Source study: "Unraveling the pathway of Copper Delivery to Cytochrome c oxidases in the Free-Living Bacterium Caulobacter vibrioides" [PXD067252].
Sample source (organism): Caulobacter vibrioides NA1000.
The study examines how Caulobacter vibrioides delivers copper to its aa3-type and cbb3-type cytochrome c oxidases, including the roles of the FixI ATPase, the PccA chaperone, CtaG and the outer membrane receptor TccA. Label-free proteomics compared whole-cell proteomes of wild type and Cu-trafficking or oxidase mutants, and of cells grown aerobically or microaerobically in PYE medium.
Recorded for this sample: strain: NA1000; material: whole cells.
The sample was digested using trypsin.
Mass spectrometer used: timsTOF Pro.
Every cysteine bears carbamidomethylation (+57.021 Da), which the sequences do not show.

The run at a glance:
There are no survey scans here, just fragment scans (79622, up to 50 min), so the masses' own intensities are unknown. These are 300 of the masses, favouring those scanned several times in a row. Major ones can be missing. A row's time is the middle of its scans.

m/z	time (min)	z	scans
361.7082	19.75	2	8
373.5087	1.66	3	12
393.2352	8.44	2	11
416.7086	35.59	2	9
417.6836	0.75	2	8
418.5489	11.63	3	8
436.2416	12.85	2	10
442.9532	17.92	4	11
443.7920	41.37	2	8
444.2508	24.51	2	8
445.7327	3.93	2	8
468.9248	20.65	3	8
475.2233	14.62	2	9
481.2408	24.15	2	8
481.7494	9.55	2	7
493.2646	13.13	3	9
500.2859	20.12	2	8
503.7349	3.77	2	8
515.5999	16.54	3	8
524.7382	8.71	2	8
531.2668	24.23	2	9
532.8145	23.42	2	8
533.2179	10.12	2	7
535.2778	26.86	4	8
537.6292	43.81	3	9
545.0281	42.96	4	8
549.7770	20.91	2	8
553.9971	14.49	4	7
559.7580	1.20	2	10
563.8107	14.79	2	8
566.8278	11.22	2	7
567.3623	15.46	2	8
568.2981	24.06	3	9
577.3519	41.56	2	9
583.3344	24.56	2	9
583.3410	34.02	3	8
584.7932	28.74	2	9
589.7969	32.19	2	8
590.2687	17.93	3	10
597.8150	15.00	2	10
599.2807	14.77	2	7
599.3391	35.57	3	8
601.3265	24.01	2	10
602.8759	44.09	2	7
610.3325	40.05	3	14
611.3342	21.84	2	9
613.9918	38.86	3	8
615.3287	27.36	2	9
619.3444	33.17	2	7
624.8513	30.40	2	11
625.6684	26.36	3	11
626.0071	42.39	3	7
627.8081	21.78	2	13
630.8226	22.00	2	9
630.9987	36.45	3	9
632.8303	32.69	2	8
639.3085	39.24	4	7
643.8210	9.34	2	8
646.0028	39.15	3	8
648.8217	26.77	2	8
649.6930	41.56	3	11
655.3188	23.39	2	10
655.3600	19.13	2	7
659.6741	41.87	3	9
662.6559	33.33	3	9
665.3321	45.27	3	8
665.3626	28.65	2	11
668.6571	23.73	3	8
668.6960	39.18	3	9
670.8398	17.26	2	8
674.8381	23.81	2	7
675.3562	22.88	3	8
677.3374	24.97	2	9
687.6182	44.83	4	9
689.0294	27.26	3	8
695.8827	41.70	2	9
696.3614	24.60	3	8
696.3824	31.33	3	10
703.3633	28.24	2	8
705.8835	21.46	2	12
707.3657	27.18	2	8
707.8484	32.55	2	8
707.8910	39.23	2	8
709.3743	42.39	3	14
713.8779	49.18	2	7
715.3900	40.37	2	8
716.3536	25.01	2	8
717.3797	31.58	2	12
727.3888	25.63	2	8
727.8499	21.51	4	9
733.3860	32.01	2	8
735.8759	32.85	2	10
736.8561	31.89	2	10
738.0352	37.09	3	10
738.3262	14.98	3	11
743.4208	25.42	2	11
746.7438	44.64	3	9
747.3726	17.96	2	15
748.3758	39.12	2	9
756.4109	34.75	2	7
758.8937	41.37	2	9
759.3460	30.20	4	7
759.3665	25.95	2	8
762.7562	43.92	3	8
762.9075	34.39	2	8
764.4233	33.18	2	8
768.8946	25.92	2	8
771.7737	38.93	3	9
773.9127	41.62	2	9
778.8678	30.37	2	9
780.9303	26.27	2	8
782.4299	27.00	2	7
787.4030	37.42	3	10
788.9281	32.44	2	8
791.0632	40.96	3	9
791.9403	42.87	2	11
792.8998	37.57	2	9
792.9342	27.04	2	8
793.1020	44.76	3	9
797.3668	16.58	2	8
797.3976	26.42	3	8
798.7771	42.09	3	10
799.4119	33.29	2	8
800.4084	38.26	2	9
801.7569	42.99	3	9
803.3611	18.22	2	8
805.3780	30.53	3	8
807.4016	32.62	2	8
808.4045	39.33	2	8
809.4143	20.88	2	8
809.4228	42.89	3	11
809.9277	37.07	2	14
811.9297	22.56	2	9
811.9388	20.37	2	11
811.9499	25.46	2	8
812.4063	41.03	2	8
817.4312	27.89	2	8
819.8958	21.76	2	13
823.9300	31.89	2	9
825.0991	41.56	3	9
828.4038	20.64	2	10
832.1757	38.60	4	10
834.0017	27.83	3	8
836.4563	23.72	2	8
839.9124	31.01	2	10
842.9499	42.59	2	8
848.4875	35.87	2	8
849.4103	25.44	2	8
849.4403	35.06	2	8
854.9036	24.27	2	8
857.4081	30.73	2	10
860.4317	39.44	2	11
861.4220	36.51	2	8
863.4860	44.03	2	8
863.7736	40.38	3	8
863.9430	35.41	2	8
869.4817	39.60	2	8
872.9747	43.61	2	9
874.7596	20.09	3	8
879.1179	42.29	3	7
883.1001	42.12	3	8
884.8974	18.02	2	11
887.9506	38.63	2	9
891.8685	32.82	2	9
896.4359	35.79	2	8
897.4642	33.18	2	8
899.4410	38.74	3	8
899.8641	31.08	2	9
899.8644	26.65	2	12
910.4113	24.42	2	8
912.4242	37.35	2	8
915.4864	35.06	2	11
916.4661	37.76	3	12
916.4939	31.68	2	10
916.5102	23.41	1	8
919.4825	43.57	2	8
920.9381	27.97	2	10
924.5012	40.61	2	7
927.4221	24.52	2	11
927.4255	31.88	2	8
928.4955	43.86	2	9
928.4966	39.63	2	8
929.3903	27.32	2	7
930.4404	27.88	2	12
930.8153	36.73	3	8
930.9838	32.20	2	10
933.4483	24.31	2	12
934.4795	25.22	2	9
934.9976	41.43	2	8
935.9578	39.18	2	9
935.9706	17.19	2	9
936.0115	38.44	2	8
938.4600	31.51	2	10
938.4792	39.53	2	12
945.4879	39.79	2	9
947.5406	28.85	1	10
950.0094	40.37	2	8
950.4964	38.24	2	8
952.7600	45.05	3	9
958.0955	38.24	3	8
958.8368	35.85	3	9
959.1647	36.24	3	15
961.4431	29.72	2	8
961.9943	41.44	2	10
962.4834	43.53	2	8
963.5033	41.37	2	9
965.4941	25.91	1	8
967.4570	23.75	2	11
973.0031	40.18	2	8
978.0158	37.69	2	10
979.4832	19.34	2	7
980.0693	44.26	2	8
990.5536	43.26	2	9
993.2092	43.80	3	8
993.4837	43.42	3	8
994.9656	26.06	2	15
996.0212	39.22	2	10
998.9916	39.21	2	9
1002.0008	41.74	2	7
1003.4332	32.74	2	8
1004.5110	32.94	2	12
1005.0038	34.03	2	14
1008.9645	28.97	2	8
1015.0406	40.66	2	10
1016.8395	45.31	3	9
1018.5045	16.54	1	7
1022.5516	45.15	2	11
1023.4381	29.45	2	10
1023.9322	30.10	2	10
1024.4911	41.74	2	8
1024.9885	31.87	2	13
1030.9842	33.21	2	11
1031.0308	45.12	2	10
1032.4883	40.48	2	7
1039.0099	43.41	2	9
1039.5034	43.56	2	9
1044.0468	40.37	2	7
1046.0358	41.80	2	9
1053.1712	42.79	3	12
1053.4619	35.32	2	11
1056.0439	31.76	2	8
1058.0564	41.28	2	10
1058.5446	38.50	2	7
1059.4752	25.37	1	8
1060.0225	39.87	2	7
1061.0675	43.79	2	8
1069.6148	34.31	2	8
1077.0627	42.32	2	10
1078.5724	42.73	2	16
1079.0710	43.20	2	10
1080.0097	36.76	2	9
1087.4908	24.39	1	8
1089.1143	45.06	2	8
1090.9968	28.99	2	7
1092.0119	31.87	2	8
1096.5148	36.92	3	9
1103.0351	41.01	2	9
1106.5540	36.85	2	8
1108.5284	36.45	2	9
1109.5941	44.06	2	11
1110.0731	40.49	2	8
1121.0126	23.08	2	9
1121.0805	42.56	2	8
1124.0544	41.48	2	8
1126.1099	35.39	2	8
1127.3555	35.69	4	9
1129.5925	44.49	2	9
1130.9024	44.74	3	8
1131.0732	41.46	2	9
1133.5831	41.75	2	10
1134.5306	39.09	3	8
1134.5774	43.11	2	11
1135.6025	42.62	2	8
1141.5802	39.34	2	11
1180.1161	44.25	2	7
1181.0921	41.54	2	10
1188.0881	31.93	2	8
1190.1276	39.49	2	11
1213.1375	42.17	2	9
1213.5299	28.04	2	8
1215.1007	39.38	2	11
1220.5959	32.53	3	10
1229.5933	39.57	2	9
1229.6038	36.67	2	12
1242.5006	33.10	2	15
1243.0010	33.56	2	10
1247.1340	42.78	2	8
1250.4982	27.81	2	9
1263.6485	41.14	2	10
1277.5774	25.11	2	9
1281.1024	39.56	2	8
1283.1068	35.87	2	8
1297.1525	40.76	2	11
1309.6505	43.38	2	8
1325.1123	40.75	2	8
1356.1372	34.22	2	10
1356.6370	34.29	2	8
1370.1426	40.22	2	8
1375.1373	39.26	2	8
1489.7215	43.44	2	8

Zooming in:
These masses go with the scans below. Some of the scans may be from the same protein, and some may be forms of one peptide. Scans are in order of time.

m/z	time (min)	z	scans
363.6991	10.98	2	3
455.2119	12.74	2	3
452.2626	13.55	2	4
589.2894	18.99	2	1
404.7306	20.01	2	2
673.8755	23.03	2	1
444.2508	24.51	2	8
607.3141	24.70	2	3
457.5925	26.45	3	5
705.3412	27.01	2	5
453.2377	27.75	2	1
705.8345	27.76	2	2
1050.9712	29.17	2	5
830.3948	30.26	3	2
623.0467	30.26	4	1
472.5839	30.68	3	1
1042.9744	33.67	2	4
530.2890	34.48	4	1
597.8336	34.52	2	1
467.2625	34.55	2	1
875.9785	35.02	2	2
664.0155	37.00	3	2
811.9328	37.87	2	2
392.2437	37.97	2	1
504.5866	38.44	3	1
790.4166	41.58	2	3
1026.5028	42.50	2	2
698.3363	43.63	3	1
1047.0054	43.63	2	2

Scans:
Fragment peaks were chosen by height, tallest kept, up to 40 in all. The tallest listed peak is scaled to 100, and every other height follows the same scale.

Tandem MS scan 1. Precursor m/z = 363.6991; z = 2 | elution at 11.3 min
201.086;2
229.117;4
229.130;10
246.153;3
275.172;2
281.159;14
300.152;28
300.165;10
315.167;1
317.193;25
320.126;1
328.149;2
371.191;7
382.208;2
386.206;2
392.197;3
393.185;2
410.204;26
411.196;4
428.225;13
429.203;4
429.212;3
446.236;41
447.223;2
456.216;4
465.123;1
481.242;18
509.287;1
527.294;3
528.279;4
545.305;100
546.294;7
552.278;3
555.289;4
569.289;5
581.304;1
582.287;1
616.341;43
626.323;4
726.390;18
Identified fragments: no ion series assigned
Match: none found

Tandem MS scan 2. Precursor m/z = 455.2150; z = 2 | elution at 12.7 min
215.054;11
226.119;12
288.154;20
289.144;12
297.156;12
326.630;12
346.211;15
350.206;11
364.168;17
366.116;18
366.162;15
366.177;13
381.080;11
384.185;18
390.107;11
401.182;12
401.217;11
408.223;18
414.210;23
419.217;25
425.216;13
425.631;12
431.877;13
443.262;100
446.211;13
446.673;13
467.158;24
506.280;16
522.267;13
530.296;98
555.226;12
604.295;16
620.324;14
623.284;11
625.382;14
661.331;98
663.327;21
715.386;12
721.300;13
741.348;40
Identified fragments:
346.211  y3
443.262  y4
530.296  y5
661.331  y6
467.158  b4
446.211  precursor-H2O 2+
226.119  int(PQ)
297.156  int(PQA)
366.116  int(M[Oxidation]MS)
384.185  int(SPQA)
Match: TM[Oxidation]MSPQAK [90%]
Source protein: Multifunctional fatty acid oxidation complex subunit alpha FadJ (CCNA_00074, A0A0H3C4F3)

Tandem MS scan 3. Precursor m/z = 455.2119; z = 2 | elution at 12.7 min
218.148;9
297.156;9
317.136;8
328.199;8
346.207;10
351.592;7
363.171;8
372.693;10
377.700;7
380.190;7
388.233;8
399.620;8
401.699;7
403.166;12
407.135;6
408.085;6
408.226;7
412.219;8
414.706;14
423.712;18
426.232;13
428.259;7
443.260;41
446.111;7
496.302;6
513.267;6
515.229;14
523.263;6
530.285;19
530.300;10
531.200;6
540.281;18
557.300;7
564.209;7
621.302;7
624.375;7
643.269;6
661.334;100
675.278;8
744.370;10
Same precursor as scan 2 and at about the same time. Shared peaks include scan 2's y3, y4, y5 and y6.
Identified fragments:
218.148  y2
346.207  y3
443.260  y4
530.300  y5
661.334  y6
564.209  b5
328.199  y3-H2O
426.232  y4-NH3
513.267  y5-NH3
744.370  y7-CH4SO
403.166  b4-CH4SO
297.156  int(PQA)
Match: TM[Oxidation]MSPQAK [98%]
Source protein: Multifunctional fatty acid oxidation complex subunit alpha FadJ (CCNA_00074, A0A0H3C4F3)

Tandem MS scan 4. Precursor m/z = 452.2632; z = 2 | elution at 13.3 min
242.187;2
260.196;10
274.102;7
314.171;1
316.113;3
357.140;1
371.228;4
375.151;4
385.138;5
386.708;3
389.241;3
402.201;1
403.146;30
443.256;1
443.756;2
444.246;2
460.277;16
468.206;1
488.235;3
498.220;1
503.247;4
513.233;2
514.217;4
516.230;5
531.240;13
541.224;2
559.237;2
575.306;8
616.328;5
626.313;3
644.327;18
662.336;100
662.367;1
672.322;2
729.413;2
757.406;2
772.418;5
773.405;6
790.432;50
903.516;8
Identified fragments:
260.196  y2
389.241  y3
460.277  y4
575.306  y5
662.336  y6
790.432  y7
242.187  b2
444.246  b4
644.327  b6
757.406  b7
371.228  y3-H2O
772.418  y7-H2O
773.405  y7-NH3
626.313  b6-H2O
616.328  a6
729.413  a7
443.256  precursor-H2O 2+
903.516  precursor
274.102  int(SDA)
314.171  int(AEI)
316.113  int(DAE)
402.201  int(KSDA)
403.146  int(SDAE)
Match: IKSDAEIK [99%]
Source protein: Multifunctional fatty acid oxidation complex subunit alpha FadJ (CCNA_00074, A0A0H3C4F3)

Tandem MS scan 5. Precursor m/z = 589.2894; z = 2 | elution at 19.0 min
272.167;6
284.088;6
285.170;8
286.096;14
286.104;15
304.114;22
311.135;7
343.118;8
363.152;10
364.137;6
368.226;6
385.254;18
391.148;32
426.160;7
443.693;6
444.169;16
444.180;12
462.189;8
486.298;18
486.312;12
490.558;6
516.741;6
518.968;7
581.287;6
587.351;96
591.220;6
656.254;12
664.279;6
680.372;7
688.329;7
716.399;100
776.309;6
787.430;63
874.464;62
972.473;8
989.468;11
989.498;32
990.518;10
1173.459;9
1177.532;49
Identified fragments:
385.254  y3
486.298  y4
587.351  y5
716.399  y6
787.430  y7
874.464  y8
989.498  y9
304.114  b3
391.148  b4
462.189  b5
591.220  b6
368.226  y3-NH3
285.170  y5-H2O 2+
972.473  y9-NH3
286.104  b3-H2O
444.169  b5-H2O
363.152  a4
Match: TSDSAETTPLR [99%]
Source protein: Protoheme IX farnesyltransferase (ctaB, Q9A301)

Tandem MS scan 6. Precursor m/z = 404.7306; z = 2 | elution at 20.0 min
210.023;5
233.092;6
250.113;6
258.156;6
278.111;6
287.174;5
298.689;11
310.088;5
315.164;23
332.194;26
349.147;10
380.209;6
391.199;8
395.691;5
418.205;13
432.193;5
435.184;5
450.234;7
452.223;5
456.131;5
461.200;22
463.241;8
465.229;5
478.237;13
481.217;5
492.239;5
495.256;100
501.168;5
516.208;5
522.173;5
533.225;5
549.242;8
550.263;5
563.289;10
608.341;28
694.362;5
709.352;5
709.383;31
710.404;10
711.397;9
Identified fragments:
332.194  y3
495.256  y4
608.341  y5
709.383  y6
315.164  y3-NH3
478.237  y4-NH3
278.111  int(YN)
391.199  int(IYN)
Match: VTIYNAK [98%]
Source protein: OstA-like protein (CCNA_03715, A0A0H3CDU2)

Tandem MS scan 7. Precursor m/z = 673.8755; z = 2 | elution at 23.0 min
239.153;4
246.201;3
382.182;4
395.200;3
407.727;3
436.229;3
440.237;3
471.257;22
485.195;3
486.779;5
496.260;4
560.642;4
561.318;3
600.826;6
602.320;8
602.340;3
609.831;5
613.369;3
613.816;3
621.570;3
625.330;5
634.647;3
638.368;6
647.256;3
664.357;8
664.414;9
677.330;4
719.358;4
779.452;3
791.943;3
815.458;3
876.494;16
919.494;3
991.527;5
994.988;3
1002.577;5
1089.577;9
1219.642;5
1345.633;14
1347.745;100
Identified fragments:
664.414  y5
779.452  y6
876.494  y7
991.527  y8
496.260  y8 2+
609.831  y10 2+
471.257  b4
600.826  y10-H2O 2+
239.153  b2-H2O
Match: KQVDPDKTLFR [99%]
Source protein: Penicillin-binding protein (CCNA_02190, A0A0H3CA22)

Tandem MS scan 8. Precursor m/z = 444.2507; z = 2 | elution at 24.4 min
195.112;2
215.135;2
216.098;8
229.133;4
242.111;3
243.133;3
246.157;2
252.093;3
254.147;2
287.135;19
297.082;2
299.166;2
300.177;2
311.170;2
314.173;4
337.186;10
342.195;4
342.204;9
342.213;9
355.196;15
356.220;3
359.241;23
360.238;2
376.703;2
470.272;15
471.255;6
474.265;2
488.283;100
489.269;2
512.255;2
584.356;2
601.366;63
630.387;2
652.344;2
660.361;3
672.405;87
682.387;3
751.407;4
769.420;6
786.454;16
Identified fragments:
246.157  y2
359.241  y3
488.283  y4
601.366  y5
672.405  y6
786.454  y7
216.098  b2
287.135  b3
229.133  y2-NH3
342.213  y3-NH3
470.272  y4-H2O
471.255  y4-NH3
769.420  y7-NH3
243.133  int(IE)
314.173  int(AIE)
356.220  int(IEL)
Match: TNAIELAR [99%]
Source protein: DUF3253 domain-containing protein (CCNA_03897, A0A0H3ICZ1)

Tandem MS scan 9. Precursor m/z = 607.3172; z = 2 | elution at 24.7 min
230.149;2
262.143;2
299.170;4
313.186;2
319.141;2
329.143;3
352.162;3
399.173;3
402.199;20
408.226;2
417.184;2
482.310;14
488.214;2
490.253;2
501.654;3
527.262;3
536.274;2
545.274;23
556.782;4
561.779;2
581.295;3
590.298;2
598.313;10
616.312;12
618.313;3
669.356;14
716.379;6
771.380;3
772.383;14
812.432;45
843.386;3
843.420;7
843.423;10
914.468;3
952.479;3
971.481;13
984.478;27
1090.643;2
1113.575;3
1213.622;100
Identified fragments:
262.143  y2
545.274  y4
616.312  y5
812.432  y7
984.478  y9
556.782  y10 2+
230.149  b2
402.199  b4
598.313  b6
669.356  b7
952.479  b9
527.262  y4-H2O
581.295  b6-NH3
1213.622  precursor
Match: TKGDPVAPWDK [99%]
Source protein: Multifunctional fatty acid oxidation complex subunit alpha FadJ (CCNA_00074, A0A0H3C4F3)

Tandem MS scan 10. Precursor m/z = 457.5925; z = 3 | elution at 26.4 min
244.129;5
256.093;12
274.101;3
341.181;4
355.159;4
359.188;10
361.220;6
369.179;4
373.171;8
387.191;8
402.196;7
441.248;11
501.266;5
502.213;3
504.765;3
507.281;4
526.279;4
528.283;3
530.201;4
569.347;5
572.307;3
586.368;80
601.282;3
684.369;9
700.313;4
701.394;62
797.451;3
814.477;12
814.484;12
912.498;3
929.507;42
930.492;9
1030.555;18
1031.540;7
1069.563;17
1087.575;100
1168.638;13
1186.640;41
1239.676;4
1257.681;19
Identified fragments:
361.220  y3
586.368  y5
701.394  y6
814.477  y7
929.507  y8
1030.555  y9
1087.575  y10
1186.640  y11
1257.681  y12
441.248  y4-NH3
684.369  y6-NH3
797.451  y7-NH3
1069.563  y10-H2O
1168.638  y11-H2O
1239.676  y12-H2O
244.129  int(DK)
256.093  int(GTD-H2O)
274.101  int(GTD)
341.181  int(DKP)
373.171  int(VGTD)
387.191  int(GTDI)
Match: LAVGTDIDKPSVR [99%]
Source protein: Ribosomal protein L11 methyltransferase (prmA, Q9A838)

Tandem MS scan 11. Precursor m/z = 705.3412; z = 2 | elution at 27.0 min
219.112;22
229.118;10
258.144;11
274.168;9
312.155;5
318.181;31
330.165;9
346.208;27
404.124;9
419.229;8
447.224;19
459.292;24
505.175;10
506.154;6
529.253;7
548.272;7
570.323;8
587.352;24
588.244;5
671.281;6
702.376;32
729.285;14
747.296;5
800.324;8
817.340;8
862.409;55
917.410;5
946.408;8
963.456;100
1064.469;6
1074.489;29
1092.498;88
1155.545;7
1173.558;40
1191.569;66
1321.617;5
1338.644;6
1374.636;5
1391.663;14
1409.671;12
Identified fragments:
346.208  y3
459.292  y4
587.352  y5
702.376  y6
862.409  y7
963.456  y8
1092.498  y9
1191.569  y10
1338.644  y11
219.112  b2
318.181  b3
447.224  b4
548.272  b5
1064.469  b9
258.144  y2-NH3
570.323  y5-NH3
1074.489  y9-H2O
1173.558  y10-H2O
1321.617  y11-NH3
419.229  a4
1409.671  precursor
229.118  int(VE)
312.155  int(VET-H2O)
330.165  int(VET)
404.124  int(CDQ)
506.154  int(ETCD)
Match: AFVETCDQLAQK [99%]
Source protein: Multifunctional fatty acid oxidation complex subunit alpha FadJ (CCNA_00074, A0A0H3C4F3)

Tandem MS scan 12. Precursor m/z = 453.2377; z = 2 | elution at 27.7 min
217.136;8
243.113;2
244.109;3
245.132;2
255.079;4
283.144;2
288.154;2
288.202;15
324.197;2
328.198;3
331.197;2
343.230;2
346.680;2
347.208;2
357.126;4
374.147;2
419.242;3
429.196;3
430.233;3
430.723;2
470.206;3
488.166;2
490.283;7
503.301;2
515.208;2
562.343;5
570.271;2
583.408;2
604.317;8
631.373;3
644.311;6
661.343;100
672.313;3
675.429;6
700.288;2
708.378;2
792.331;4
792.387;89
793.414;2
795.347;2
Identified fragments:
288.202  y2
419.242  y3
490.283  y4
604.317  y5
661.343  y6
792.387  y7
245.132  b2
644.311  y6-NH3
470.206  b5-NH3
217.136  a2
374.147  int(MGNA)
Match: IMGNAMLR [99%]
Source protein: Multifunctional fatty acid oxidation complex subunit alpha FadJ (CCNA_00074, A0A0H3C4F3)

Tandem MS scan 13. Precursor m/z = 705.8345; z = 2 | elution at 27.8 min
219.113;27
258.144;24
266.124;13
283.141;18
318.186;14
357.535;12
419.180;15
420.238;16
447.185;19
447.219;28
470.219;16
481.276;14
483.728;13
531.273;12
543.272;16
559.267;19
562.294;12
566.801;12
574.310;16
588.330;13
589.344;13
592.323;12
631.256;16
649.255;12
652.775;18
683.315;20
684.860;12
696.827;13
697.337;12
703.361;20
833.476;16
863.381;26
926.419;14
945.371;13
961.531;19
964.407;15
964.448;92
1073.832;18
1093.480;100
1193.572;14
Against scan 11, this peptide measures about 0.99 Da heavier. The peaks in common include scan 11's b2, b3 and b4. Moved by the same mass: that scan's y5 to 588.330, y6 to 703.361, y7 to 863.381, y8 to 964.448, y9 to 1093.480.
Identified fragments:
588.330  y5
703.361  y6
863.381  y7
964.448  y8
1093.480  y9
219.113  b2
318.186  b3
447.219  b4
258.144  y2-NH3
696.827  precursor-H2O 2+
Match: AFVETCDQ[Deamidated]LAQK [55%] or AFVETCDQLAQ[Deamidated]K [40%]
The fragments leave the site open.
Source protein: Multifunctional fatty acid oxidation complex subunit alpha FadJ (CCNA_00074, A0A0H3C4F3)

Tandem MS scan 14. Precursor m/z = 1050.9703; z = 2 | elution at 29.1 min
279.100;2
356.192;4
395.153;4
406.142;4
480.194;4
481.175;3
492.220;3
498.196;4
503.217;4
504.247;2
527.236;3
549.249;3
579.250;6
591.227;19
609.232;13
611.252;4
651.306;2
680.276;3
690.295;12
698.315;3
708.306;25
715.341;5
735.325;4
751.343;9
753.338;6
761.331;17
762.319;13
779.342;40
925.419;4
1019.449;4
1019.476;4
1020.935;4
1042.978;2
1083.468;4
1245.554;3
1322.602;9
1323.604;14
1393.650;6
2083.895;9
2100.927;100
Identified fragments:
492.220  y4
579.250  y5
751.343  y7
925.419  y9
1083.468  y11
1322.602  y14
1393.650  y15
481.175  b4
609.232  b5
708.306  b6
779.342  b7
406.142  b3-H2O
591.227  b5-H2O
690.295  b6-H2O
715.341  b7-CH4SO
761.331  b7-H2O
762.319  b7-NH3
1245.554  b13-H2O
2100.927  precursor
356.192  int(GQVA)
480.194  int(FM[Oxidation]GQ)
Match: EFM[Oxidation]GQVAPAASASSTASDMAR [90%]
Source protein: Penicillin-binding protein (CCNA_02190, A0A0H3CA22)

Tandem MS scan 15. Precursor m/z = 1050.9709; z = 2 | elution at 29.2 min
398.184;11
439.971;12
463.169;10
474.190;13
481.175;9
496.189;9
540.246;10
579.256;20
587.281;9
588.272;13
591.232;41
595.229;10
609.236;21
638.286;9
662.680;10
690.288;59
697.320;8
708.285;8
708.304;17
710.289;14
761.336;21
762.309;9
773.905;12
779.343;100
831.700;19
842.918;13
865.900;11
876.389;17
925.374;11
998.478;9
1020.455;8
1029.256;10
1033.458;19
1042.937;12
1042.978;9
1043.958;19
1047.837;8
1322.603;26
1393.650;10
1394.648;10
The same precursor as scan 14 and at about the same time. Shared peaks include scan 14's b4, b5, b6, b7, y5, y14 and y15.
Identified fragments:
579.256  y5
1322.603  y14
1393.650  y15
697.320  y15 2+
481.175  b4
609.236  b5
708.304  b6
779.343  b7
876.389  b8
463.169  b4-H2O
591.232  b5-H2O
690.288  b6-H2O
761.336  b7-H2O
762.309  b7-NH3
1394.648  y15 isotope
Match: EFM[Oxidation]GQVAPAASASSTASDMAR [90%]
Source protein: Penicillin-binding protein (CCNA_02190, A0A0H3CA22)

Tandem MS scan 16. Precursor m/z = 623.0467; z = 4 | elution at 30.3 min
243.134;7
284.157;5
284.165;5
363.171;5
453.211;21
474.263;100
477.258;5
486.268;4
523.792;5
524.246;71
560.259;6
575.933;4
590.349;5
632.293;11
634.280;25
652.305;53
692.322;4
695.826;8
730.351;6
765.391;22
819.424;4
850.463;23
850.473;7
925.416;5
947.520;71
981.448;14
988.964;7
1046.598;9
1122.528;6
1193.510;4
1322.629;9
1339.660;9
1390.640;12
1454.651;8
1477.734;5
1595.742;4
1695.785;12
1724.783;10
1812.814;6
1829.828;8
Identified fragments:
453.211  y3
524.246  y4
652.305  y5
765.391  y6
925.416  y7
1829.828  y17
988.964  y18 2+
243.134  b2
1724.783  b18
1322.629  y12-H2O
730.351  y13-H2O 2+
1812.814  y17-NH3
1390.640  b15-H2O
695.826  b15-H2O 2+
Match: IEAGAAFGTGHHGTTVGCLQAYDR [90%]
Source protein: Ribosomal protein L11 methyltransferase (prmA, Q9A838)

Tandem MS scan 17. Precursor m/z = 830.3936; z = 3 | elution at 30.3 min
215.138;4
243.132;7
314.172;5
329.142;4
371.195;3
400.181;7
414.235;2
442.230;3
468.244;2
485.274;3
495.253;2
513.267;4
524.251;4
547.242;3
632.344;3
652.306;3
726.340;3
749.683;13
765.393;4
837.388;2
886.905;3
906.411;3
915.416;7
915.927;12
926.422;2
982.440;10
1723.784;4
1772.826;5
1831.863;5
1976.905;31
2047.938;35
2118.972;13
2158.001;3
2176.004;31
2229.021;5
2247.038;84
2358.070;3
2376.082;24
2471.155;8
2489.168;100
The same neutral mass as scan 16, in a different charge state and at about the same time. Recurring here: scan 16's b2, y4, y5 and y6.
Identified fragments:
524.251  y4
652.306  y5
765.393  y6
982.440  y8
1772.826  y16
886.905  y16 2+
915.416  y17 2+
1976.905  y18
2047.938  y19
2118.972  y20
2176.004  y21
2247.038  y22
749.683  y22 3+
2376.082  y23
243.132  b2
314.172  b3
371.195  b4
442.230  b5
513.267  b6
906.411  y17-H2O 2+
2158.001  y21-H2O
2229.021  y22-H2O
2358.070  y23-H2O
495.253  b6-H2O
215.138  a2
414.235  a5
485.274  a6
2489.168  precursor
Match: IEAGAAFGTGHHGTTVGCLQAYDR [99%]
Source protein: Ribosomal protein L11 methyltransferase (prmA, Q9A838)

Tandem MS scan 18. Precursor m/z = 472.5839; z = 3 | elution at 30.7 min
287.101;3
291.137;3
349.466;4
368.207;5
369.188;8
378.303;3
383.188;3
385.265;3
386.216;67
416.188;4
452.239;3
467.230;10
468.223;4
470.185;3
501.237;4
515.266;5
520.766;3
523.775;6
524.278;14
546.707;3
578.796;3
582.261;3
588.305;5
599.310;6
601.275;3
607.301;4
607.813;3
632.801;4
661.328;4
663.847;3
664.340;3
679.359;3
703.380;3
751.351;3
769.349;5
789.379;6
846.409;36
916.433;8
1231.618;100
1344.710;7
Identified fragments:
386.216  y3
501.237  y4
467.230  y7 2+
523.775  y8 2+
1231.618  y10
1344.710  y11
368.207  y3-H2O
369.188  y3-NH3
769.349  y6-NH3
916.433  y7-NH3
515.266  y8-NH3 2+
578.796  y9-H2O 2+
607.301  y10-H2O 2+
663.847  y11-H2O 2+
664.340  y11-NH3 2+
Match: ALGQLFERDPNR [99%]
Source protein: Penicillin-binding protein (CCNA_02190, A0A0H3CA22)

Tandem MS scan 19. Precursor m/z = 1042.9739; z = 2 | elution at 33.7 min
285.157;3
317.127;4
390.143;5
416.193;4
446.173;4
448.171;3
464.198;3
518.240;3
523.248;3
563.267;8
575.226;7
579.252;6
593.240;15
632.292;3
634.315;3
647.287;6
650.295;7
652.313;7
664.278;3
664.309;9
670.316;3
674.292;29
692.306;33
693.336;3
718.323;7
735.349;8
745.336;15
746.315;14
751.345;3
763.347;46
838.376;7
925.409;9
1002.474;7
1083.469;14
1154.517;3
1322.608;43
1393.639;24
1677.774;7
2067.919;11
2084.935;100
Compared with scan 14, this peptide measures about 15.99 Da lighter. Shared peaks include scan 14's y5, y7, y9, y11, y14 and y15. Moved by the same mass: scan 14's b5 to 593.240, b6 to 692.306, b7 to 763.347.
Identified fragments:
579.252  y5
650.295  y6
751.345  y7
838.376  y8
925.409  y9
1083.469  y11
1154.517  y12
1322.608  y14
1393.639  y15
1677.774  y18
593.240  b5
692.306  b6
763.347  b7
1002.474  b10
632.292  y6-H2O
390.143  b3-H2O
575.226  b5-H2O
674.292  b6-H2O
745.336  b7-H2O
746.315  b7-NH3
664.309  a6
735.349  a7
2084.935  precursor
285.157  int(GQV)
317.127  int(MGQ)
464.198  int(FMGQ)
Match: EFMGQVAPAASASSTASDMAR [99%]
Source protein: Penicillin-binding protein (CCNA_02190, A0A0H3CA22)

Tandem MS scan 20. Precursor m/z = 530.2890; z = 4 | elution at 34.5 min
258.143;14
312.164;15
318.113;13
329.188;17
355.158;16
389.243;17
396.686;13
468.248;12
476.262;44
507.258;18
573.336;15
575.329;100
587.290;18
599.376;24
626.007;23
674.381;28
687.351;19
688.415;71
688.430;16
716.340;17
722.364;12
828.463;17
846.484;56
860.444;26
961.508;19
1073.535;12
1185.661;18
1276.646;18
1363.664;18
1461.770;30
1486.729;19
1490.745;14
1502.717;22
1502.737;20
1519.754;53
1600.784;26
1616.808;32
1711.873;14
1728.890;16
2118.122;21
Identified fragments:
389.243  y3
599.376  y5
1185.661  y10
1461.770  y12
1519.754  b13
507.258  b13 3+
1616.808  b14
258.143  y2-H2O
716.340  b12-NH3 2+
1502.737  b13-NH3
1711.873  b15-H2O
2118.122  precursor
Match: KDLGDKFEDRPFAPIIEK [90%]
Source protein: Multifunctional fatty acid oxidation complex subunit alpha FadJ (CCNA_00074, A0A0H3C4F3)
Looks chimeric with: VDGTLVFPGR (2+), giving y4 476.262, y5 575.329, y6 688.415, y8 846.484, y9 961.508

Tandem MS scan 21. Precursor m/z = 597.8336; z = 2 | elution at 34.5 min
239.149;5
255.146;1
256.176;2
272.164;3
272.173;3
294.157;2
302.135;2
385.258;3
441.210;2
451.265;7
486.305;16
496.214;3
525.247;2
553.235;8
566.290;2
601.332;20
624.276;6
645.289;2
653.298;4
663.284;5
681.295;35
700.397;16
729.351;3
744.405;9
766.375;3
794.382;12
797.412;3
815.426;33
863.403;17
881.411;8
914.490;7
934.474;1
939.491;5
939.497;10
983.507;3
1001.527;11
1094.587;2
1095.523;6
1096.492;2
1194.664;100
Identified fragments:
451.265  y3
566.290  y4
729.351  y5
939.491  y7
256.176  b2
744.405  b6
239.149  b2-NH3
1194.664  precursor
Match: VRPLYDYLR [90%]
Source protein: Penicillin-binding protein (CCNA_02190, A0A0H3CA22)

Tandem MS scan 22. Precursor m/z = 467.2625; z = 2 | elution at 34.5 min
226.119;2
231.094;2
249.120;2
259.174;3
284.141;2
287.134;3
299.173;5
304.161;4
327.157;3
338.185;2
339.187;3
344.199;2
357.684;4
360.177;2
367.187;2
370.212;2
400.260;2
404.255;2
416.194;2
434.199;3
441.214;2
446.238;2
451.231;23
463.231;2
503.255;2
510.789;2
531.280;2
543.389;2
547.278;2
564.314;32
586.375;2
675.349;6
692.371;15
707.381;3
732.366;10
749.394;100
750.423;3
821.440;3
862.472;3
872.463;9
Identified fragments:
304.161  y2
451.231  y3
564.314  y4
692.371  y5
749.394  y6
862.472  y7
370.212  b4
287.134  y2-NH3
434.199  y3-NH3
675.349  y5-NH3
732.366  y6-NH3
299.173  int(LGQ)
446.238  int(GQLF)
Match: ALGQLFER [99%]
Source protein: Penicillin-binding protein (CCNA_02190, A0A0H3CA22)

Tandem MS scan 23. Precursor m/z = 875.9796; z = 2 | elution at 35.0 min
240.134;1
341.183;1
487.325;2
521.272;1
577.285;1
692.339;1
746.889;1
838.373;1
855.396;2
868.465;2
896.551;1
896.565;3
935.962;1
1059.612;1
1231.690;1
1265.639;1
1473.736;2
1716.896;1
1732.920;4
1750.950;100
Identified fragments:
487.325  y4
896.551  y8
1059.612  y9
521.272  b4
692.339  b6
855.396  b7
240.134  b2-NH3
341.183  b3-NH3
838.373  b7-NH3
1473.736  b13-H2O
1750.950  precursor
Match: KQTYGNYPAQLNILK [90%]
Source protein: Multifunctional fatty acid oxidation complex subunit alpha FadJ (CCNA_00074, A0A0H3C4F3)

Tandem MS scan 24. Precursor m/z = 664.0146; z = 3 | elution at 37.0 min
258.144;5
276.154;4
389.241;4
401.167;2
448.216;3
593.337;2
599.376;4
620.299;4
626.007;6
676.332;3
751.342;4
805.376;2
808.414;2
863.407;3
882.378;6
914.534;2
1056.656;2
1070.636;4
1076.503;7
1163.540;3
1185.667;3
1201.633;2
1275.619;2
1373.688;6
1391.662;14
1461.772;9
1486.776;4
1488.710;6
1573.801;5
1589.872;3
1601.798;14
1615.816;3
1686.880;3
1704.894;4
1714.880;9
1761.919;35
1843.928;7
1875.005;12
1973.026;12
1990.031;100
Against scan 20, the neutral mass is about 128.10 Da lighter. Recurring here: that scan's y3, y5, y10 and y12. Moved by the same mass: that scan's b13 to 1391.662 (b12 here), b14 to 1488.710 (b13 here).
Identified fragments:
276.154  y2
389.241  y3
599.376  y5
914.534  y8
1070.636  y9
1185.667  y10
593.337  y10 2+
1461.772  y12
1589.872  y13
1704.894  y14
1761.919  y15
1875.005  y16
401.167  b4
676.332  b6
805.376  b7
1076.503  b9
1391.662  b12
1488.710  b13
1601.798  b14
1714.880  b15
1843.928  b16
1686.880  y14-H2O
258.144  a3
1573.801  a14
1990.031  precursor
448.216  int(GDKF)
Match: DLGDKFEDRPFAPIIEK [99%]
Source protein: Multifunctional fatty acid oxidation complex subunit alpha FadJ (CCNA_00074, A0A0H3C4F3)

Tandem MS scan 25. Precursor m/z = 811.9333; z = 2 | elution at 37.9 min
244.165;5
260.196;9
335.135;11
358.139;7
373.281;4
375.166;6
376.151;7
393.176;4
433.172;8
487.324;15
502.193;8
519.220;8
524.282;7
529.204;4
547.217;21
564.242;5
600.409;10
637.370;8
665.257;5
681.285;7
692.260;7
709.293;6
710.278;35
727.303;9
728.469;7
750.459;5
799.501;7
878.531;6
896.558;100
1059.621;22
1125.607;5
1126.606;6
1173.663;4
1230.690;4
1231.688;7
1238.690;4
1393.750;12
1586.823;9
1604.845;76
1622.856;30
Relative to scan 23, this peptide measures about 128.09 Da lighter. Shared peaks include that scan's y4, y8 and y9. Moved by the same mass: that scan's b4 to 393.176 (b3 here), b6 to 564.242 (b5 here), b7 to 727.303 (b6 here).
Identified fragments:
260.196  y2
373.281  y3
487.324  y4
600.409  y5
728.469  y6
799.501  y7
896.558  y8
1059.621  y9
1173.663  y10
1230.690  y11
1393.750  y12
393.176  b3
564.242  b5
727.303  b6
375.166  b3-H2O
376.151  b3-NH3
433.172  b4-NH3
547.217  b5-NH3
709.293  b6-H2O
710.278  b6-NH3
1622.856  precursor
335.135  int(YGN)
524.282  int(PAQLN)
637.370  int(PAQLNI)
Match: QTYGNYPAQLNILK [99%]
Source protein: Multifunctional fatty acid oxidation complex subunit alpha FadJ (CCNA_00074, A0A0H3C4F3)

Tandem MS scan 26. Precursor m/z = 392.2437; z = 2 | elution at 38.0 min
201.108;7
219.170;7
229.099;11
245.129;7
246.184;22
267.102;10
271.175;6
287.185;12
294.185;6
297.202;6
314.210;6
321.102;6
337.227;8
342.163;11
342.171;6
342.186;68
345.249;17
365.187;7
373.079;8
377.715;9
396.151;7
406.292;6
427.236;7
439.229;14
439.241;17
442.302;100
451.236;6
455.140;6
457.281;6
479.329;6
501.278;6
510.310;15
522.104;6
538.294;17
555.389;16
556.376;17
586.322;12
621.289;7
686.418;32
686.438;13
Identified fragments:
246.184  y2
345.249  y3
442.302  y4
555.389  y5
686.418  y6
229.099  b2
342.186  b3
439.241  b4
201.108  a2
Match: PMLPVVK [95%]
Source protein: Protoheme IX farnesyltransferase (ctaB, Q9A301)

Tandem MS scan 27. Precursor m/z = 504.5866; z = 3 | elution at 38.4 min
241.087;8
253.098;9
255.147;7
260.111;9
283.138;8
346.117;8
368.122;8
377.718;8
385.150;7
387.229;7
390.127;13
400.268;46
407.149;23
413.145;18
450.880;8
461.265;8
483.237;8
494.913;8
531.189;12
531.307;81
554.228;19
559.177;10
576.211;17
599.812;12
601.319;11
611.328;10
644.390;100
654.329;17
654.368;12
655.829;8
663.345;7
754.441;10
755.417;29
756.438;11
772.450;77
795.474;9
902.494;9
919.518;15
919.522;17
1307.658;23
Identified fragments:
400.268  y3
531.307  y4
644.390  y5
772.450  y6
919.518  y7
663.345  y10 2+
255.147  y2-NH3
755.417  y6-NH3
902.494  y7-NH3
1307.658  y10-H2O
654.329  y10-H2O 2+
413.145  b3-NH3
576.211  b4-NH3
554.228  int(QDYF)
Match: WQDYFQLMKPR [99%]
Source protein: Protoheme IX farnesyltransferase (ctaB, Q9A301)

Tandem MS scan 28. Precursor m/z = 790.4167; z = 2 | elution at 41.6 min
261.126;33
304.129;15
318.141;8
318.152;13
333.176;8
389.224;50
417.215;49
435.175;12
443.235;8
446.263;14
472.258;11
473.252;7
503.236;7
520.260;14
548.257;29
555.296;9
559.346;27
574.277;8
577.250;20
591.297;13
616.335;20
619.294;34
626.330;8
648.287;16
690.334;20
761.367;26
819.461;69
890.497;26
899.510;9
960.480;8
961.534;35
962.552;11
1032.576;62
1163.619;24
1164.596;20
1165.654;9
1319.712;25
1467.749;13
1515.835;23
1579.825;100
Identified fragments:
333.176  y3
446.263  y4
559.346  y5
819.461  y7
890.497  y8
961.534  y9
1032.576  y10
1163.619  y11
1319.712  y13
261.126  b2
318.152  b3
417.215  b4
548.257  b5
619.294  b6
690.334  b7
761.367  b8
472.258  y9-H2O 2+
555.296  b6-CH4SO
626.330  b7-CH4SO
389.224  a4
520.260  a5
591.297  a6
1579.825  precursor
435.175  int(M[Oxidation]GVM)
616.335  int(PYLLE)
Match: LM[Oxidation]GVMAAAPYLLEGK [99%]
Source protein: Multifunctional fatty acid oxidation complex subunit alpha FadJ (CCNA_00074, A0A0H3C4F3)

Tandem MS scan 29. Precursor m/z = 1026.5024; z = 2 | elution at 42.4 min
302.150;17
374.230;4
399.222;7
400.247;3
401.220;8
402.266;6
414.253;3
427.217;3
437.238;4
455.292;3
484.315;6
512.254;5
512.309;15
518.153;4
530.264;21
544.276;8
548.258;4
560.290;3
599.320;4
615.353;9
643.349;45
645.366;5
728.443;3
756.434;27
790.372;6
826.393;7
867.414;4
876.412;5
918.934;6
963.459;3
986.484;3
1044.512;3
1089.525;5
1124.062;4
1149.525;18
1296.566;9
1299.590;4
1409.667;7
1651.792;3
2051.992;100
Identified fragments:
402.266  y4
963.459  y9
1149.525  y11
1296.566  y12
1409.667  y13
1651.792  y15
826.393  y15 2+
302.150  b3
401.220  b4
530.264  b5
643.349  b6
756.434  b7
1089.525  b10
867.414  y16-NH3 2+
512.254  b5-H2O
615.353  a6
2051.992  precursor
399.222  int(GLVE)
Match: MGLVEIIM[Oxidation]GEETSDEALAK [90%]
Source protein: Multifunctional fatty acid oxidation complex subunit alpha FadJ (CCNA_00074, A0A0H3C4F3)

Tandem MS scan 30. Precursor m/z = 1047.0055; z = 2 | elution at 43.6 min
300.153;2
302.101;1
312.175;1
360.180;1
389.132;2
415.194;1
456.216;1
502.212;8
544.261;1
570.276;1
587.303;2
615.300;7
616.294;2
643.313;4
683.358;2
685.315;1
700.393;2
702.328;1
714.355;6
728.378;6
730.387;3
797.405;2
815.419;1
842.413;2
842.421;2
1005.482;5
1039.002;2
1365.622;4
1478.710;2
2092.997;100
Identified fragments:
312.175  y2
643.313  y5
714.355  y6
842.413  y7
1005.482  y8
1365.622  y11
1478.710  y12
502.212  b5
615.300  b6
728.378  b7
815.419  b8
797.405  b8-H2O
587.303  a6
700.393  a7
2092.997  precursor
300.153  int(ADL)
302.101  int(DAD)
389.132  int(SDAD)
Match: LSDADLISCLYQATTEHR [99%]
Source protein: DUF2336 domain-containing protein (CCNA_00997, A0A0H3C584)

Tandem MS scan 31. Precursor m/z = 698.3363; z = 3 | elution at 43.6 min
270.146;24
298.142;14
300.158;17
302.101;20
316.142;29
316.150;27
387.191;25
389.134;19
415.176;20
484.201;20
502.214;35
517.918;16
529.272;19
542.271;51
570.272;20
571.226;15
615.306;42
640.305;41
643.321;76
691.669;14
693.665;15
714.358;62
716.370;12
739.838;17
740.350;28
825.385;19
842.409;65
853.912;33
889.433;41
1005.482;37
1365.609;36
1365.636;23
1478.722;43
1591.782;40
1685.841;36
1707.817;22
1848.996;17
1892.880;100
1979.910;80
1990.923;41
Same neutral mass as scan 30, in a different charge state and at about the same time. The peaks in common include that scan's b5, b6, y5, y6, y7, y8, y11 and y12.
Identified fragments:
542.271  y4
643.321  y5
714.358  y6
842.409  y7
1005.482  y8
1365.609  y11
1478.722  y12
1591.782  y13
853.912  y14 2+
889.433  y15 2+
1892.880  y16
1979.910  y17
316.150  b3
387.191  b4
502.214  b5
615.306  b6
825.385  y7-NH3
298.142  b3-H2O
484.201  b5-H2O
300.158  int(ADL)
302.101  int(DAD)
Match: LSDADLISCLYQATTEHR [99%]
Source protein: DUF2336 domain-containing protein (CCNA_00997, A0A0H3C584)

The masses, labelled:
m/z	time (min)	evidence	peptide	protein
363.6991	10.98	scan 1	unlabelled	-
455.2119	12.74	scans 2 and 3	TM[Oxidation]MSPQAK	Multifunctional fatty acid oxidation complex subunit alpha FadJ (A0A0H3C4F3)
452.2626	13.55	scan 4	IKSDAEIK	Multifunctional fatty acid oxidation complex subunit alpha FadJ (A0A0H3C4F3)
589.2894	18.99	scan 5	TSDSAETTPLR	ctaB
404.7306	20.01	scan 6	VTIYNAK	OstA-like protein (A0A0H3CDU2)
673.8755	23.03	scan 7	KQVDPDKTLFR	Penicillin-binding protein (A0A0H3CA22)
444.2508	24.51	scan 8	TNAIELAR	DUF3253 domain-containing protein (A0A0H3ICZ1)
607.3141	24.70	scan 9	TKGDPVAPWDK	Multifunctional fatty acid oxidation complex subunit alpha FadJ (A0A0H3C4F3)
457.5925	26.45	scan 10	LAVGTDIDKPSVR	prmA
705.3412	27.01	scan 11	AFVETCDQLAQK	Multifunctional fatty acid oxidation complex subunit alpha FadJ (A0A0H3C4F3)
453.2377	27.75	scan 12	IMGNAMLR	Multifunctional fatty acid oxidation complex subunit alpha FadJ (A0A0H3C4F3)
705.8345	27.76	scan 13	AFVETCDQ[Deamidated]LAQK (site uncertain)	Multifunctional fatty acid oxidation complex subunit alpha FadJ (A0A0H3C4F3)
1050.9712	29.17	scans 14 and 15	EFM[Oxidation]GQVAPAASASSTASDMAR	Penicillin-binding protein (A0A0H3CA22)
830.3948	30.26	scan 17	IEAGAAFGTGHHGTTVGCLQAYDR	prmA
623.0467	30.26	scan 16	IEAGAAFGTGHHGTTVGCLQAYDR	prmA
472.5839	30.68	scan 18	ALGQLFERDPNR	Penicillin-binding protein (A0A0H3CA22)
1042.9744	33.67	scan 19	EFMGQVAPAASASSTASDMAR	Penicillin-binding protein (A0A0H3CA22)
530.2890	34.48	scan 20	KDLGDKFEDRPFAPIIEK	Multifunctional fatty acid oxidation complex subunit alpha FadJ (A0A0H3C4F3)
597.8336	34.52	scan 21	VRPLYDYLR	Penicillin-binding protein (A0A0H3CA22)
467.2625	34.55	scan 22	ALGQLFER	Penicillin-binding protein (A0A0H3CA22)
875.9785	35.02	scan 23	KQTYGNYPAQLNILK	Multifunctional fatty acid oxidation complex subunit alpha FadJ (A0A0H3C4F3)
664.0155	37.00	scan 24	DLGDKFEDRPFAPIIEK	Multifunctional fatty acid oxidation complex subunit alpha FadJ (A0A0H3C4F3)
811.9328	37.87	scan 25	QTYGNYPAQLNILK	Multifunctional fatty acid oxidation complex subunit alpha FadJ (A0A0H3C4F3)
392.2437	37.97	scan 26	PMLPVVK	ctaB
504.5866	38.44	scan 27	WQDYFQLMKPR	ctaB
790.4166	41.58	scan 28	LM[Oxidation]GVMAAAPYLLEGK	Multifunctional fatty acid oxidation complex subunit alpha FadJ (A0A0H3C4F3)
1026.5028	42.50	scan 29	MGLVEIIM[Oxidation]GEETSDEALAK	Multifunctional fatty acid oxidation complex subunit alpha FadJ (A0A0H3C4F3)
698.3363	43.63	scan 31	LSDADLISCLYQATTEHR	DUF2336 domain-containing protein (A0A0H3C584)
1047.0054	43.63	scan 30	LSDADLISCLYQATTEHR	DUF2336 domain-containing protein (A0A0H3C584)

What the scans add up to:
- Scans 2, 3, 4, 9, 11, 12, 13, 20, 23, 24, 25, 28 and 29: 11 peptides of Multifunctional fatty acid oxidation complex subunit alpha FadJ (CCNA_00074, A0A0H3C4F3). These scans cover residues 43-50, 166-180, 212-222, 242-264, 288-295, 468-486, 567-584 and 689-700 of its 733 residues.
- Scans 5, 26 and 27: 3 peptides of Protoheme IX farnesyltransferase (ctaB, Q9A301). These scans cover residues 2-12, 20-30 and 210-216 of its 333 residues.
- Scans 7, 14, 15, 18, 19, 21 and 22: 5 peptides of Penicillin-binding protein (CCNA_02190, A0A0H3CA22). These scans cover residues 144-154, 217-237 and 331-351 of its 712 residues.
- Scans 10, 16 and 17: 2 peptides of Ribosomal protein L11 methyltransferase (prmA, Q9A838). These scans cover residues 120-143 and 174-186 of its 288 residues.